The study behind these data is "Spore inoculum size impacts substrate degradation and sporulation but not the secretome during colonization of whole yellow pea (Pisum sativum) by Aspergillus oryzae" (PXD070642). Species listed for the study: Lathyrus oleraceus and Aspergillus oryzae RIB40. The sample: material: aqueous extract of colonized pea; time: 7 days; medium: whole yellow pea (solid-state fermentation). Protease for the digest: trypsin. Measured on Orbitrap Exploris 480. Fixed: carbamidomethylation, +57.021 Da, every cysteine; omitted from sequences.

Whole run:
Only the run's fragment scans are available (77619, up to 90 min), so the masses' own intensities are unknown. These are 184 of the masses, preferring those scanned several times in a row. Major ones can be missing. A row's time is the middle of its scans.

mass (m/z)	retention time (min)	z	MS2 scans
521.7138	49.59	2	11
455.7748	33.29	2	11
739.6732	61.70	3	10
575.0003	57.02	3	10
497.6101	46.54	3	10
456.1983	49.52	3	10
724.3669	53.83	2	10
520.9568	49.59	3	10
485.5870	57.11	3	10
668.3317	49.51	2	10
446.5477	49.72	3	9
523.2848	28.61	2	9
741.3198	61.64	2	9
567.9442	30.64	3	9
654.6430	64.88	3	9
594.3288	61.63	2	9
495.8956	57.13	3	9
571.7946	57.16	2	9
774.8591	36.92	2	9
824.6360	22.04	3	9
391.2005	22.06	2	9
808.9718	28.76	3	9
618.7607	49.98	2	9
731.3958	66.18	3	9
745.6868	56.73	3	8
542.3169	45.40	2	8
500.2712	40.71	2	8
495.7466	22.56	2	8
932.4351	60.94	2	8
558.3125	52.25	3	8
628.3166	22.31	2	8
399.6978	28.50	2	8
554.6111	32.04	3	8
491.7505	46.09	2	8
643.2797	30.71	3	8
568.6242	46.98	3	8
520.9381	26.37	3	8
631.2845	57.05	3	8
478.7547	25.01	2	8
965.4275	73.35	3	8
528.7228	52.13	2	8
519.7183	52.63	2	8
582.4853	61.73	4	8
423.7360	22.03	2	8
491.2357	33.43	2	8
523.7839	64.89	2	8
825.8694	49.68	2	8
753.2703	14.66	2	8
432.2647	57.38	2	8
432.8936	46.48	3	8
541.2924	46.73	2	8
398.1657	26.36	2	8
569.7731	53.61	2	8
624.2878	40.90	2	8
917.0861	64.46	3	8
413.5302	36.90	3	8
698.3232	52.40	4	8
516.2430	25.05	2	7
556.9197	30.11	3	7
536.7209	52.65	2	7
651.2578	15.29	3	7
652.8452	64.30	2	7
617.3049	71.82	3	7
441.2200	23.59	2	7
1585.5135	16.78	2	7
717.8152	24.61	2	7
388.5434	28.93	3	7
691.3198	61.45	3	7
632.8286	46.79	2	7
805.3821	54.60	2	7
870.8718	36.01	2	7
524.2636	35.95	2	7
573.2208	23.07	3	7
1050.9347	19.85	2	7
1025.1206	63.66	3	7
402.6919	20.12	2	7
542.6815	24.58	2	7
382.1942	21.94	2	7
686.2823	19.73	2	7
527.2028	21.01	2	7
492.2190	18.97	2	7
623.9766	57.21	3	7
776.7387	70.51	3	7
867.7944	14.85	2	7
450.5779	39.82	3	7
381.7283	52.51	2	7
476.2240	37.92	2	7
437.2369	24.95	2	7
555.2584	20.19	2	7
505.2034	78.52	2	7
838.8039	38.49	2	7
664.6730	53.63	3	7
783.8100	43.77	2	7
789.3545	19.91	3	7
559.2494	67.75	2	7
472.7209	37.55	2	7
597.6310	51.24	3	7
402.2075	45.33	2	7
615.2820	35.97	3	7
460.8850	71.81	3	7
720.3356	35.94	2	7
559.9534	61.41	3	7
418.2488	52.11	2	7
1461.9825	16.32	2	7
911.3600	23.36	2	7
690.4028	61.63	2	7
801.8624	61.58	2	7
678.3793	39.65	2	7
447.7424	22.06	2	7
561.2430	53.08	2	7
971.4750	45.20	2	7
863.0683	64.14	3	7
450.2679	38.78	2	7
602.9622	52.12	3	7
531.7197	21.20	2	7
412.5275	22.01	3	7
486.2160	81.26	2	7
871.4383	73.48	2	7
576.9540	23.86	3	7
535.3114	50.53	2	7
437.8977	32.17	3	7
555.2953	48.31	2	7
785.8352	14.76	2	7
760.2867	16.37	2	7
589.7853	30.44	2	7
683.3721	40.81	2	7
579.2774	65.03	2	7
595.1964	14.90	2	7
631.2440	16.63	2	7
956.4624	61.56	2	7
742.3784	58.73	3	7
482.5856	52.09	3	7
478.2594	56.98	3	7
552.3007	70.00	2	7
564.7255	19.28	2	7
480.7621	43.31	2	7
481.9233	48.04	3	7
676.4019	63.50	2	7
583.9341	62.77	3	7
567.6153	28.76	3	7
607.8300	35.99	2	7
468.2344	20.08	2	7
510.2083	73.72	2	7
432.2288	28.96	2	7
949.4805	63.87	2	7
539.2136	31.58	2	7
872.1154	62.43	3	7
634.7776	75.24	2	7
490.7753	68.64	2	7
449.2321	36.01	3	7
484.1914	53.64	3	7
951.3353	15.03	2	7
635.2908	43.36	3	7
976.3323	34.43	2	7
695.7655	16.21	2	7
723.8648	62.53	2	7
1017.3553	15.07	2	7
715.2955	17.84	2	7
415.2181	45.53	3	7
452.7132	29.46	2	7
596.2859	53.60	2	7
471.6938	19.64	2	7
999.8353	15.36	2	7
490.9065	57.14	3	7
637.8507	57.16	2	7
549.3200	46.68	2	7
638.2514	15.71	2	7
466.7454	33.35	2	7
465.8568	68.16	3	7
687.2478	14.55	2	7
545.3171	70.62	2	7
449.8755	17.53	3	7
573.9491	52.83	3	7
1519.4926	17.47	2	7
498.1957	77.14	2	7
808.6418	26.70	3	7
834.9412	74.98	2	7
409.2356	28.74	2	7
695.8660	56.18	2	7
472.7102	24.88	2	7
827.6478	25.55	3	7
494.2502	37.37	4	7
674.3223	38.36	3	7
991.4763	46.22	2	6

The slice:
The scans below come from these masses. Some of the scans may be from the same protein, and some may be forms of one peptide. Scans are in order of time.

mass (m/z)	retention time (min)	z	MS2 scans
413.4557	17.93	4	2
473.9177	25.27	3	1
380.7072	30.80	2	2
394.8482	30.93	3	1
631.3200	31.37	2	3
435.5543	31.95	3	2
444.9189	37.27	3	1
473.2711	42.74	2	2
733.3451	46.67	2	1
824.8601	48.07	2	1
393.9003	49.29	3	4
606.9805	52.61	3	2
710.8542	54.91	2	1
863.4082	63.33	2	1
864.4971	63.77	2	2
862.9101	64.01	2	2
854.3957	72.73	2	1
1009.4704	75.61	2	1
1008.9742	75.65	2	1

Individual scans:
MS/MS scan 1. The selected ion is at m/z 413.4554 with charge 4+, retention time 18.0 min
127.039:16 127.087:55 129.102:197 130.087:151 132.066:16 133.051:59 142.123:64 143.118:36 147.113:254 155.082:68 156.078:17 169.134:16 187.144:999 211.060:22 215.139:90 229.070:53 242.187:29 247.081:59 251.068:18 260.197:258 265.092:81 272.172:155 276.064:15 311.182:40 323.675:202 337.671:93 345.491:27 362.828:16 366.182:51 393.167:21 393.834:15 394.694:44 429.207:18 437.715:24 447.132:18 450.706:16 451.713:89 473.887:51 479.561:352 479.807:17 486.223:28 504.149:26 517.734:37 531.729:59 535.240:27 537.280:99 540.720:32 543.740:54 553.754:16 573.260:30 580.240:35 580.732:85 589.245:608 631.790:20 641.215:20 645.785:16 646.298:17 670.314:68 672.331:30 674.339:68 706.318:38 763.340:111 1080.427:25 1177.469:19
Shortlist:
  TIPGRPEHGGNCDIK 0.99
Labelled peaks: y1 (147.113) | y2 (260.197) | y6 (706.318) | y7 (763.340) | y8++ (450.706) | y12++ (670.314) | y13+++ (479.561) | b2 (215.139) | y1-H2O (129.102) | y1-NH3 (130.087) | y2-H2O (242.187) | a2 (187.144) | PG-CO internal (127.087) | PG internal (155.082) | CD internal (276.064) | PGR internal (311.182) | GNCD internal (447.132) | PGRPE internal (537.280) | PGRPEH internal (674.339)

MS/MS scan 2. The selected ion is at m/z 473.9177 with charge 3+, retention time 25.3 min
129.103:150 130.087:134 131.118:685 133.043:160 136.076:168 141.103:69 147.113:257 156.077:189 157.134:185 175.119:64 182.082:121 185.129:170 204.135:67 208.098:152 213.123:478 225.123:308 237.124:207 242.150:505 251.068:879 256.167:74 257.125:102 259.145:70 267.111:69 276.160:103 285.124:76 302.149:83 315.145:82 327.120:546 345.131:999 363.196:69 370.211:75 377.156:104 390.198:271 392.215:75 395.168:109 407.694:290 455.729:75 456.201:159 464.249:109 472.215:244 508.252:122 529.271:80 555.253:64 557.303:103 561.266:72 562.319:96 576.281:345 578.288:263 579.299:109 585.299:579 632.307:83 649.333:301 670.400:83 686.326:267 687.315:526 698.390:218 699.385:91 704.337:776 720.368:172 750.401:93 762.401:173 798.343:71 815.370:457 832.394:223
Shortlist:
  REGELIAANTTSR as its M+2 isotope 0.99
Labelled peaks: y1 (175.119) | y3 (363.196) | y4 (464.249) | y5 (578.288) | y6 (649.333) | y7 (720.368) | b4 (472.215) | b5 (585.299) | b6 (698.390) | y5-NH3 (561.266) | y6-NH3 (632.307) | a5 (557.303)

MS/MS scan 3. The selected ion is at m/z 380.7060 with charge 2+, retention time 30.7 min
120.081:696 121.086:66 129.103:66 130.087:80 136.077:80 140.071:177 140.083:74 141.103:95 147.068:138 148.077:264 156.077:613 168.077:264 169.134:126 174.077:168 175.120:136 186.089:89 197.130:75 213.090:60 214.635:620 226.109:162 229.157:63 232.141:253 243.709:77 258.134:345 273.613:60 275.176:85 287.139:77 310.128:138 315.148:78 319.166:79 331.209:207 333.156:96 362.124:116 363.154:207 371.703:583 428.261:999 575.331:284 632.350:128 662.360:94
Shortlist:
  QGFPVGR 0.90
Labelled peaks: y1 (175.120) | y2 (232.141) | y3 (331.209) | y4 (428.261) | y4++ (214.635) | y5 (575.331) | y6 (632.350) | b2 (186.089) | b3 (333.156) | b2-H2O (168.077) | b3-H2O (315.148) | prec-H2O++ (371.703) | PV-CO internal (169.134) | PV internal (197.130) | immonium F (120.081) | immonium F isotope (121.086)

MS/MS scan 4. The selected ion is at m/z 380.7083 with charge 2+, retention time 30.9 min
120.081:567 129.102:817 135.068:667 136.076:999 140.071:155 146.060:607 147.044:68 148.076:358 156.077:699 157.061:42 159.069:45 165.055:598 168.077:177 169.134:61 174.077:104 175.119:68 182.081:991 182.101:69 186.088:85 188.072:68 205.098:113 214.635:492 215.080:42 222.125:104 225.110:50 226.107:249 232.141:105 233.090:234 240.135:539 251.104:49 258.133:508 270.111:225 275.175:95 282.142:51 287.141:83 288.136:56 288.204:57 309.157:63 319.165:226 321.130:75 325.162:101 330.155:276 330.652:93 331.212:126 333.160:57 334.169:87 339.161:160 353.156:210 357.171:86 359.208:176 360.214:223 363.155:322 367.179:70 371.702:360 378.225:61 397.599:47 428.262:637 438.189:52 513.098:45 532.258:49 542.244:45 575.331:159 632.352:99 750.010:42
The same precursor as scan 3 and at about the same time. The peaks in common include scan 3's b2, y1, y2, y3, y4, y4++, y5 and y6.
Shortlist:
  QGFPVGR 0.99
Labelled peaks: y1 (175.119) | y2 (232.141) | y3 (331.212) | y4 (428.262) | y4++ (214.635) | y5 (575.331) | y6 (632.352) | b2 (186.088) | b2-H2O (168.077) | prec-H2O++ (371.702) | immonium F (120.081)

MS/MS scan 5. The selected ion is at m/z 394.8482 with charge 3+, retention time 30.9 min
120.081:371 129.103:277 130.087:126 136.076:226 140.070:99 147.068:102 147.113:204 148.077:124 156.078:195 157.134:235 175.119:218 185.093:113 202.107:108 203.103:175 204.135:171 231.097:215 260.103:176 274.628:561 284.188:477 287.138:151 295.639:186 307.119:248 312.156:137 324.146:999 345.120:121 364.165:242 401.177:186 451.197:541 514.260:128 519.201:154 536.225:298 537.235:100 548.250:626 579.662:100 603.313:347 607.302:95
Shortlist:
  WHPDVPSCGK 0.98
Labelled peaks: y1 (147.113) | y2 (204.135) | y3 (364.165) | y4 (451.197) | y5 (548.250) | y5++ (274.628) | y8+++ (287.138) | b2 (324.146) | b4 (536.225) | y1-H2O (129.103) | y1-NH3 (130.087) | PS internal (185.093) | PDV internal (312.156) | PSC internal (345.120)

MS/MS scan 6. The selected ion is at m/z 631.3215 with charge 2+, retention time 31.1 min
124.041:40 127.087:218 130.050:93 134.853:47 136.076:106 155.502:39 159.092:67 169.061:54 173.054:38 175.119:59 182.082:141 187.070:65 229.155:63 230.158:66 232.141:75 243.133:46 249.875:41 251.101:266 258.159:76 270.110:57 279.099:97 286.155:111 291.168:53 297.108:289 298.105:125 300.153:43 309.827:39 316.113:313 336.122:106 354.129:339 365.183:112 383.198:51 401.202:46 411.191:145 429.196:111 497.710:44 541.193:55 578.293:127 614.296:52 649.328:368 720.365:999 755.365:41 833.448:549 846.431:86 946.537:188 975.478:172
Shortlist:
  EGELIAANTTSR 0.99
Labelled peaks: y1 (175.119) | y5 (578.293) | y6 (649.328) | y7 (720.365) | y8 (833.448) | y9 (946.537) | b2 (187.070) | b3 (316.113) | b4 (429.196) | b2-H2O (169.061) | b3-H2O (298.105) | b4-H2O (411.191) | a4 (401.202) | EL internal (243.133)

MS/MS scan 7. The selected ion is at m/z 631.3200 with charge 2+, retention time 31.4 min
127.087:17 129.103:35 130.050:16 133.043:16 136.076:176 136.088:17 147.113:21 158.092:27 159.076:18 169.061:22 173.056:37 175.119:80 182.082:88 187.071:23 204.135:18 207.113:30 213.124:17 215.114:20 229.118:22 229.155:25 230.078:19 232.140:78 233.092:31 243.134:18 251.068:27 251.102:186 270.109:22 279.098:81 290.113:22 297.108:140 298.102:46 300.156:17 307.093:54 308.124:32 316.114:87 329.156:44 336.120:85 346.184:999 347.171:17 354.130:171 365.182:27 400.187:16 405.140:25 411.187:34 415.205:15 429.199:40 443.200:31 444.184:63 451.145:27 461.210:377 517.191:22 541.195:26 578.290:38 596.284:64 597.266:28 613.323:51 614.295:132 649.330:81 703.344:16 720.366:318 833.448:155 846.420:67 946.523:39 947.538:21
The same precursor as scan 6 and at about the same time. Shared peaks include that scan's b3, b4, y1, y5, y6, y7, y8 and y9.
Shortlist:
  EGELIAANTTSR 0.99
Labelled peaks: y1 (175.119) | y5 (578.290) | y6 (649.330) | y7 (720.366) | y8 (833.448) | y9 (946.523) | b2 (187.071) | b3 (316.114) | b4 (429.199) | b6 (613.323) | y1-NH3 (158.092) | y7-NH3 (703.344) | b2-H2O (169.061) | b3-H2O (298.102) | b4-H2O (411.187) | a2 (159.076) | GEL internal (300.156)

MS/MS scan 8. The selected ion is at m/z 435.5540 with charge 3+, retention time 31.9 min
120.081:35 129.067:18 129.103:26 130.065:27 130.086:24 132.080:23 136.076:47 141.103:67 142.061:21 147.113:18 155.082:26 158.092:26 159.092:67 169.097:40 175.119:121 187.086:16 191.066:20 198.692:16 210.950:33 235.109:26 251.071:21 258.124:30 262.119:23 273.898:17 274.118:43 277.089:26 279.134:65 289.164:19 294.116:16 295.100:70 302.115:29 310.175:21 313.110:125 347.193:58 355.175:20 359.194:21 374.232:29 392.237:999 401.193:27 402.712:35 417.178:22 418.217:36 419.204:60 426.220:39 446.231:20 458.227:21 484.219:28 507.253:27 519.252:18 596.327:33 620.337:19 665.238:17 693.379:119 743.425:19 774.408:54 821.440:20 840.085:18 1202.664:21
Shortlist:
  PAWEQPGLHNR 0.99
Labelled peaks: y1 (175.119) | y2 (289.164) | y3 (426.220) | y5 (596.327) | y6 (693.379) | y6++ (347.193) | y7 (821.440) | b2 (169.097) | b3 (355.175) | b4 (484.219) | y1-NH3 (158.092) | y7-NH3++ (402.712) | a2 (141.103) | immonium W (159.092)

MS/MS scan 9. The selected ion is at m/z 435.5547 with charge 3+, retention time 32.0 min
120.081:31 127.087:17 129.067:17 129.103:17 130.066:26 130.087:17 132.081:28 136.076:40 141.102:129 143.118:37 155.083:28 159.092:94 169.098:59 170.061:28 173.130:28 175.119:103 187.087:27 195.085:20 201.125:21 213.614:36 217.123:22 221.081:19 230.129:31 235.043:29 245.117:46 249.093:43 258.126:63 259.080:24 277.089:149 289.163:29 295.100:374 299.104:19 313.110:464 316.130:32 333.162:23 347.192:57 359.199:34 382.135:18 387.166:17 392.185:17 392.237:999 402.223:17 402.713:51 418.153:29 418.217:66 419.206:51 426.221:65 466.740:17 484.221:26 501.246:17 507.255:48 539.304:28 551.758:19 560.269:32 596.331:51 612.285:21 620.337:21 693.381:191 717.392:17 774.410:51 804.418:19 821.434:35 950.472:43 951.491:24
Same precursor as scan 8 and at about the same time. The peaks in common include that scan's b4, y1, y2, y3, y5, y6, y6++ and y7.
Shortlist:
  PAWEQPGLHNR 0.99
Labelled peaks: y1 (175.119) | y2 (289.163) | y3 (426.221) | y3++ (213.614) | y4 (539.304) | y5 (596.331) | y6 (693.381) | y6++ (347.192) | y7 (821.434) | y8 (950.472) | b2 (169.098) | b4 (484.221) | b5 (612.285) | y7-NH3 (804.418) | y7-NH3++ (402.713) | y8-H2O++ (466.740) | y9-NH3++ (560.269) | a2 (141.102) | AWE internal (387.166) | immonium W (159.092)

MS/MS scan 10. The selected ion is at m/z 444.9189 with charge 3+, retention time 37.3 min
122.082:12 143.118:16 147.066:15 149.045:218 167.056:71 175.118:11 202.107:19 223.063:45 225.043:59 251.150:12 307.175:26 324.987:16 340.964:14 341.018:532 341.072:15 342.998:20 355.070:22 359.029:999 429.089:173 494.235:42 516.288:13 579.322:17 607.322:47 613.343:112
Shortlist:
  LHDQLIPNQVR 0.90
Labelled peaks: y1 (175.118) | y4 (516.288) | y5 (613.343) | y5++ (307.175) | b2 (251.150) | b4 (494.235) | b5 (607.322) | a5 (579.322)

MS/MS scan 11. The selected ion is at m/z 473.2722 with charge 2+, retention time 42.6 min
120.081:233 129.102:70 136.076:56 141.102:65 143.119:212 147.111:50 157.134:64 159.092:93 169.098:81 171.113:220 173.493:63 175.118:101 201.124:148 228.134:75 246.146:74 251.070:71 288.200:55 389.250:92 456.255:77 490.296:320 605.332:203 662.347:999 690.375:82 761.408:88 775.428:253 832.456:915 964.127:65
Shortlist:
  LGLGDTITR 0.99
Labelled peaks: y1 (175.118) | y3 (389.250) | y4 (490.296) | y5 (605.332) | y6 (662.347) | y7 (775.428) | y8 (832.456) | b2 (171.113) | a2 (143.119) | GLG internal (228.134)

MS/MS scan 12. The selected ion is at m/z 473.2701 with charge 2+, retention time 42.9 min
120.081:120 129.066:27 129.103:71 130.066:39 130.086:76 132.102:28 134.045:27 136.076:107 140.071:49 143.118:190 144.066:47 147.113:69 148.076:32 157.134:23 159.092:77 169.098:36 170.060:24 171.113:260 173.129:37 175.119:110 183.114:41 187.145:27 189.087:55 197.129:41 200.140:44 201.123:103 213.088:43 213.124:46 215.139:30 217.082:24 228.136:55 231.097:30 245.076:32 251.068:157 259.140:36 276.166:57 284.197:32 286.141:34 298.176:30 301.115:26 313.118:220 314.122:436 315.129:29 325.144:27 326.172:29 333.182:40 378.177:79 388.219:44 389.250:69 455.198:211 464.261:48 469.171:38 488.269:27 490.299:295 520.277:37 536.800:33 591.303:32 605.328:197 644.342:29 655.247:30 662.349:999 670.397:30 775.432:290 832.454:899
Same precursor as scan 11 and at about the same time. Recurring here: that scan's b2, y1, y3, y4, y5, y6, y7 and y8.
Shortlist:
  LGLGDTITR 0.99
Labelled peaks: y1 (175.119) | y2 (276.166) | y3 (389.250) | y4 (490.299) | y5 (605.328) | y6 (662.349) | y7 (775.432) | y7++ (388.219) | y8 (832.454) | b2 (171.113) | b3 (284.197) | y2-NH3 (259.140) | y6-H2O (644.342) | a2 (143.118) | TI-CO internal (187.145) | DT-CO internal (189.087) | TI-H2O internal (197.129) | TI internal (215.139) | DT internal (217.082) | GLG internal (228.136) | LGD internal (286.141)

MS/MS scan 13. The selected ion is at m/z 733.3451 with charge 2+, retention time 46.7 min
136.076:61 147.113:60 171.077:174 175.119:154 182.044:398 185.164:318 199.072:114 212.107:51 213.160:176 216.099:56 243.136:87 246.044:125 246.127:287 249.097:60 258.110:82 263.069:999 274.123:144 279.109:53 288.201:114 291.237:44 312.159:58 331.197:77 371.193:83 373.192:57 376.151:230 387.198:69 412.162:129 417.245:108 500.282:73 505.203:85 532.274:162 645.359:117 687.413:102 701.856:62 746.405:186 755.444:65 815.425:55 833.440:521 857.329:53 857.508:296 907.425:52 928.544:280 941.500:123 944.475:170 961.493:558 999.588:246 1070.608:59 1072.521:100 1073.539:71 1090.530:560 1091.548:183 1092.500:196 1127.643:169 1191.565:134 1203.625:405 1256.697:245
Shortlist:
  DM(ox)LEQSTIDEIR 0.99
Labelled peaks: y1 (175.119) | y2 (288.201) | y3 (417.245) | y4 (532.274) | y5 (645.359) | y6 (746.405) | y7 (833.440) | y8 (961.493) | y9 (1090.530) | y10 (1203.625) | b2 (263.069) | b3 (376.151) | b4 (505.203) | y7-H2O (815.425) | y8-NH3 (944.475) | y9-H2O (1072.521) | b2-CH4SO (199.072) | QS internal (216.099) | LE internal (243.136) | EQ internal (258.110) | LEQ internal (371.193)

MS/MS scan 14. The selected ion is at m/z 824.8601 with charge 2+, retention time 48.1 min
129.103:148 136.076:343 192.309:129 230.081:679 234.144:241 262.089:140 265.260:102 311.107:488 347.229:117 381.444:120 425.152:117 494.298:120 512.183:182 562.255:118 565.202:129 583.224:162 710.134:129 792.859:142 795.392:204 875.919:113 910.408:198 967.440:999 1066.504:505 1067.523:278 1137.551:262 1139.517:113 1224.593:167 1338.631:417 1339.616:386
Shortlist:
  YM(ox)NSAVGDGEDFLSK 0.99
Labelled peaks: y2 (234.144) | y3 (347.229) | y4 (494.298) | y7 (795.392) | y8 (910.408) | y9 (967.440) | y10 (1066.504) | y11 (1137.551) | y12 (1224.593) | y13 (1338.631) | b2 (311.107) | b3 (425.152) | b4 (512.183) | b5 (583.224) | y1-H2O (129.103) | b5-H2O (565.202) | M(ox)N internal (262.089) | immonium Y (136.076)

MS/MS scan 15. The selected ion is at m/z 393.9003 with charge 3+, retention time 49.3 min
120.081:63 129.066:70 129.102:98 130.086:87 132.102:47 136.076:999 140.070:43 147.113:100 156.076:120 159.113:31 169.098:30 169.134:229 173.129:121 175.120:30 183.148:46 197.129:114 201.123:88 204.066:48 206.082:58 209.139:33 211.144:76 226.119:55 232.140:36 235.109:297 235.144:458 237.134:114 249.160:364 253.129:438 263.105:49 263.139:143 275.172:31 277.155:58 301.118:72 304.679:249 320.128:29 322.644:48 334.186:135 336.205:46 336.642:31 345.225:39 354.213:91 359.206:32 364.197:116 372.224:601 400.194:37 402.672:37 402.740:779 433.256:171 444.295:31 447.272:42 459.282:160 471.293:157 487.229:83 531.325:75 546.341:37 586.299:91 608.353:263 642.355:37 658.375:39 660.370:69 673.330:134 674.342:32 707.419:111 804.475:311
Shortlist:
  VYLPVHVPGAK 0.99
Labelled peaks: y1 (147.113) | y3 (275.172) | y4 (372.224) | y5 (471.293) | y6 (608.353) | y6++ (304.679) | y7 (707.419) | y7++ (354.213) | y8 (804.475) | y8++ (402.740) | y9++ (459.282) | b2 (263.139) | y1-H2O (129.102) | y1-NH3 (130.086) | y2-NH3 (201.123) | a2 (235.144) | GA internal (129.066) | PV-CO internal (169.134) | LP-CO internal (183.148) | PV internal (197.129) | VH-CO internal (209.139) | LP internal (211.144) | PGA internal (226.119) | VH internal (237.134) | YL-CO internal (249.160) | YL internal (277.155) | PVH internal (334.186) | VHV internal (336.205) | PVHV internal (433.256) | LPVH internal (447.272) | immonium Y (136.076)

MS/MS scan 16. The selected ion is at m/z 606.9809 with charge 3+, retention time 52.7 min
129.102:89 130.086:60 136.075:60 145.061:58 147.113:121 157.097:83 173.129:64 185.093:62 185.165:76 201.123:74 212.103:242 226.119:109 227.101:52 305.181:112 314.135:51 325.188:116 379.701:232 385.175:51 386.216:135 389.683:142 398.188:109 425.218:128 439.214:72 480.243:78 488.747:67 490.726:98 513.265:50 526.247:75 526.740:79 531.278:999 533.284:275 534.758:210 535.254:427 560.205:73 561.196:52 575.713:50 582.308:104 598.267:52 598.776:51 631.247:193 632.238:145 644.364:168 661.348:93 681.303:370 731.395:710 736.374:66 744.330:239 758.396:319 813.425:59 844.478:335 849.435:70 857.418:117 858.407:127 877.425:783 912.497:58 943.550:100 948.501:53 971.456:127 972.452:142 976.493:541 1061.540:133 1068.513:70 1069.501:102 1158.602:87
Shortlist:
  SPIFHPGPVEPQFGPGR 0.90
Labelled peaks: y4 (386.216) | y5 (533.284) | y6 (661.348) | y7 (758.396) | y7++ (379.701) | b2 (185.093) | b5 (582.308) | b7 (736.374) | b10 (1061.540) | b10++ (531.278) | b11 (1158.602) | a2 (157.097) | GPG internal (212.103) | FHPG internal (439.214)

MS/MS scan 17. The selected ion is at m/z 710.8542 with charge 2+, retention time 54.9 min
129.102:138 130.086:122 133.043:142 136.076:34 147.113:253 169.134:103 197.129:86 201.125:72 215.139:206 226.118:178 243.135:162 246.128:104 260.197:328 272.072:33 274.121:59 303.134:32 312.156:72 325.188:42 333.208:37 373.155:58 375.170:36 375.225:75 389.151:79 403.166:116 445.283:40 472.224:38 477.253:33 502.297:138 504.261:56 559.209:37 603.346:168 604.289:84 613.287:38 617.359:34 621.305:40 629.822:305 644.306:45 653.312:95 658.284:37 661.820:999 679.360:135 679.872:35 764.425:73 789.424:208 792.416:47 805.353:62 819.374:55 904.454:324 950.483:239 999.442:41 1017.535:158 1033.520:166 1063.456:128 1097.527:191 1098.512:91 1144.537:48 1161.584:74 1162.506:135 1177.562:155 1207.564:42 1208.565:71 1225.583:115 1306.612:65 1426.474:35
Shortlist:
  IECLDWTGGQIK as its M+1 isotope 0.99
Labelled peaks: y1 (147.113) | y2 (260.197) | y4 (445.283) | y5 (502.297) | y6 (603.346) | y7 (789.424) | y8 (904.454) | y9 (1017.535) | y10 (1177.562) | y11 (1306.612) | b2 (243.135) | b3 (403.166) | y1-H2O (129.102) | y1-NH3 (130.086) | a2 (215.139) | a3 (375.170) | CLD internal (389.151) | immonium C(cam) (133.043)

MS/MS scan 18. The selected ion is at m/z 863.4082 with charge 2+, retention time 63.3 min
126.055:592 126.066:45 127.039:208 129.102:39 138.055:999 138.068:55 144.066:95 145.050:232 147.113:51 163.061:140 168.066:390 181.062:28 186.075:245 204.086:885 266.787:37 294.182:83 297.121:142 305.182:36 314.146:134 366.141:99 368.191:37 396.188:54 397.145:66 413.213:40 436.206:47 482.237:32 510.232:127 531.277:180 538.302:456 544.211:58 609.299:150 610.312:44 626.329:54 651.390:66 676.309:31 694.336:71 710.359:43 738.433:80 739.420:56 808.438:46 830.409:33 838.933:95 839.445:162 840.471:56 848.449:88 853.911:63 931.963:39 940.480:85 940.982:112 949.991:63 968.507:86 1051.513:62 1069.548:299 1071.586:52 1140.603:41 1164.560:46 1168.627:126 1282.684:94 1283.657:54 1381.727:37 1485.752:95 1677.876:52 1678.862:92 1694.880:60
Shortlist:
  QNGGGFLDEIYPESAK as its M+1 isotope 0.35
  QN(deam)GGGFLDEIYPESAK 0.20
  something else 0.45
The 1 Da shift has two readings: isotope or deamidation.
Labelled peaks (first sequence): y1 (147.113) | y3 (305.182) | y5 (531.277) | y6 (694.336) | y9 (1051.513) | y10 (1164.560) | y1-H2O (129.102) | b5-NH3 (397.145) | b6-NH3 (544.211) | prec-H2O++ (853.911)

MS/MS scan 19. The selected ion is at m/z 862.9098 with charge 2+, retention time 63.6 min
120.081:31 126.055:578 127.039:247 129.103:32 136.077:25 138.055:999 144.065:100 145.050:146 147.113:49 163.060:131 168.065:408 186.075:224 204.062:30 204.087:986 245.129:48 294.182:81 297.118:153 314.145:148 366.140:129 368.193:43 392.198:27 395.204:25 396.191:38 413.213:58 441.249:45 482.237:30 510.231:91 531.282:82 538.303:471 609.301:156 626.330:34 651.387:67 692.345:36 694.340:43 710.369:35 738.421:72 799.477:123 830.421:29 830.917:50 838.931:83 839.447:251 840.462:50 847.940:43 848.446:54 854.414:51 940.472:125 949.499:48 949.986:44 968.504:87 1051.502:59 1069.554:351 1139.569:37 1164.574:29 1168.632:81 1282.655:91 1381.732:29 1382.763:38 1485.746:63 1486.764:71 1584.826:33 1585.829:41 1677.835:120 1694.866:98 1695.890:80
Shortlist:
  QNGGGFLDEIYPESAK 0.90
Labelled peaks: y1 (147.113) | y5 (531.282) | y6 (694.340) | y9 (1051.502) | y10 (1164.574) | y1-H2O (129.103) | immonium F (120.081) | immonium Y (136.077)

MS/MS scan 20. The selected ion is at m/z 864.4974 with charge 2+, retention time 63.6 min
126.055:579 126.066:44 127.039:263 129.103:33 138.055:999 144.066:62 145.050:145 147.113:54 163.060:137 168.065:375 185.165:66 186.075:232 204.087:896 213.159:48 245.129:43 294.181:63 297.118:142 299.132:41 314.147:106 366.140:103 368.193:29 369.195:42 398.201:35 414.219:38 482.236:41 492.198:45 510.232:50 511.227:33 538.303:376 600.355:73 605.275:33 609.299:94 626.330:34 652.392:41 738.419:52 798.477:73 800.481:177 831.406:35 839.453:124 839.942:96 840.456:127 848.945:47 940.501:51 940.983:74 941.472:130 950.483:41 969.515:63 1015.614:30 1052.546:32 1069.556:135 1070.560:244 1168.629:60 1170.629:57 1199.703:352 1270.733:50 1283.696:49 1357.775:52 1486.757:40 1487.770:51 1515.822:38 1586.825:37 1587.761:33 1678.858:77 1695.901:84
Shortlist:
  VIGTSAPSSGTVALNILK 0.70
  something else 0.30
Labelled peaks: y1 (147.113) | y10 (1015.614) | y12 (1199.703) | y12++ (600.355) | y13 (1270.733) | y14 (1357.775) | y16 (1515.822) | b2 (213.159) | y1-H2O (129.103) | a2 (185.165)

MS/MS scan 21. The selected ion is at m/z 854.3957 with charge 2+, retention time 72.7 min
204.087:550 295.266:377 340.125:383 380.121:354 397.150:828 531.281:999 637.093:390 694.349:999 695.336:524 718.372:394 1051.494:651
Relative to scan 19, this peptide measures about 17.03 Da lighter. Shared peaks include scan 19's y5, y6 and y9.
Shortlist:
  (pyro)-QNGGGFLDEIYPESAK 0.90
Labelled peaks: y5 (531.281) | y6 (694.349) | y9 (1051.494) | b4 (340.125) | b5 (397.150) | b5-NH3 (380.121)

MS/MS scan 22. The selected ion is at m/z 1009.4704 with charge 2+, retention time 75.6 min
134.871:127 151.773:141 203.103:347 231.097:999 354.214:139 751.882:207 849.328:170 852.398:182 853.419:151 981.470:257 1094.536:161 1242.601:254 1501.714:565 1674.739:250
Shortlist:
  TELGDPYFLEGLDEYQK as its M+1 isotope 0.90
Labelled peaks: y7 (852.398) | y9 (1094.536) | y12 (1501.714) | b2 (231.097) | a2 (203.103)

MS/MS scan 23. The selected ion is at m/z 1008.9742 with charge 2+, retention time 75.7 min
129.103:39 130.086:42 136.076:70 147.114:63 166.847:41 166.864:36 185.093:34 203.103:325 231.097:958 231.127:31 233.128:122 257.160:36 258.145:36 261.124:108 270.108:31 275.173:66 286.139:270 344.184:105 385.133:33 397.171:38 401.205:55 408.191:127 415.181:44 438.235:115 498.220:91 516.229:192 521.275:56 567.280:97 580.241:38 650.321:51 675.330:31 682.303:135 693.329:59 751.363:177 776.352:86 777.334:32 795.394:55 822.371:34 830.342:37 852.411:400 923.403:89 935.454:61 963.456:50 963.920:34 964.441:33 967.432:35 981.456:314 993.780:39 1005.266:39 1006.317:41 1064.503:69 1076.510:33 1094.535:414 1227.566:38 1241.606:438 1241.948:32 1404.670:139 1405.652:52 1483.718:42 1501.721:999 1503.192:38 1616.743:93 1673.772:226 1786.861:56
Shortlist:
  TELGDPYFLEGLDEYQK 0.99
Labelled peaks: y1 (147.114) | y2 (275.173) | y3 (438.235) | y4 (567.280) | y5 (682.303) | y6 (795.394) | y7 (852.411) | y8 (981.456) | y9 (1094.535) | y10 (1241.606) | y11 (1404.670) | y12 (1501.721) | y12++ (751.363) | y13 (1616.743) | y14 (1673.772) | y15 (1786.861) | b2 (231.097) | b3 (344.184) | b4 (401.205) | b5 (516.229) | b7 (776.352) | b8 (923.403) | y1-H2O (129.103) | y1-NH3 (130.086) | y2-H2O (257.160) | y2-NH3 (258.145) | y8-H2O (963.456) | y8-NH3 (964.441) | y9-H2O (1076.510) | y12-H2O (1483.718) | b5-H2O (498.220) | a2 (203.103) | PY-CO internal (233.128) | PY internal (261.124) | GDP internal (270.108) | LGD internal (286.139) | PYF internal (408.191) | ELGD internal (415.181) | PYFL internal (521.275) | PYFLE internal (650.321) | immonium Y (136.076)

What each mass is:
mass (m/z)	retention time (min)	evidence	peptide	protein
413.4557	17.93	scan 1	TIPGRPEHGGNCDIK	DNA, SC011 (Q2U0E3)
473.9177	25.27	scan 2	REGELIAANTTSR as its M+2 isotope	DNA, SC011 (Q2U0E3)
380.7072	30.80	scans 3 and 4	QGFPVGR	DNA, SC005 (Q2UT40)
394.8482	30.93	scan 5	WHPDVPSCGK	DNA, SC011 (Q2U0E3)
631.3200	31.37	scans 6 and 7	EGELIAANTTSR	DNA, SC011 (Q2U0E3)
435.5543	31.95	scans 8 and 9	PAWEQPGLHNR	DNA, SC011 (Q2U0E3)
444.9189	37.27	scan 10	LHDQLIPNQVR	DNA, SC005 (Q2UT40)
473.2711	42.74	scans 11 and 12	LGLGDTITR	DNA, SC005 (Q2UT40)
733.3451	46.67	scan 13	DM(ox)LEQSTIDEIR	DNA, SC005 (Q2UT40)
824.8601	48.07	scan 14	YM(ox)NSAVGDGEDFLSK	DNA, SC005 (Q2UT40)
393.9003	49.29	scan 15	VYLPVHVPGAK	DNA, SC011 (Q2U0E3)
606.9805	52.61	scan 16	SPIFHPGPVEPQFGPGR	DNA, SC011 (Q2U0E3)
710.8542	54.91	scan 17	IECLDWTGGQIK as its M+1 isotope	DNA, SC011 (Q2U0E3)
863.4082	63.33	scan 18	QNGGGFLDEIYPESAK as its M+1 isotope (only a guess)	DNA, SC011 (Q2U0E3), if the peptide is right
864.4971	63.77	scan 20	VIGTSAPSSGTVALNILK (uncertain)	DNA, SC005 (Q2UT40), if the peptide is right
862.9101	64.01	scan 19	QNGGGFLDEIYPESAK	DNA, SC011 (Q2U0E3)
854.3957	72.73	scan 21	(pyro)-QNGGGFLDEIYPESAK	DNA, SC011 (Q2U0E3)
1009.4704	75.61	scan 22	TELGDPYFLEGLDEYQK as its M+1 isotope	DNA, SC005 (Q2UT40)
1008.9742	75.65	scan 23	TELGDPYFLEGLDEYQK	DNA, SC005 (Q2UT40)

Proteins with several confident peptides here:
- Scans 1, 2, 5, 6, 7, 8, 9, 15, 16, 17, 19 and 21: 9 peptides of DNA, SC011 (AO090011000472, Q2U0E3). These scans cover residues 17-37, 46-57, 115-130, 174-186, 217-231, 239-249 and 294-310 of its 411 residues. Scan 18 may belong here too.
- Scans 3, 4, 10, 11, 12, 13, 14, 22 and 23: 6 peptides of DNA, SC005 (AO090005000169, Q2UT40). These scans cover residues 125-131, 136-150, 165-173, 286-314 and 464-474 of its 531 residues. Scan 20 may belong here too.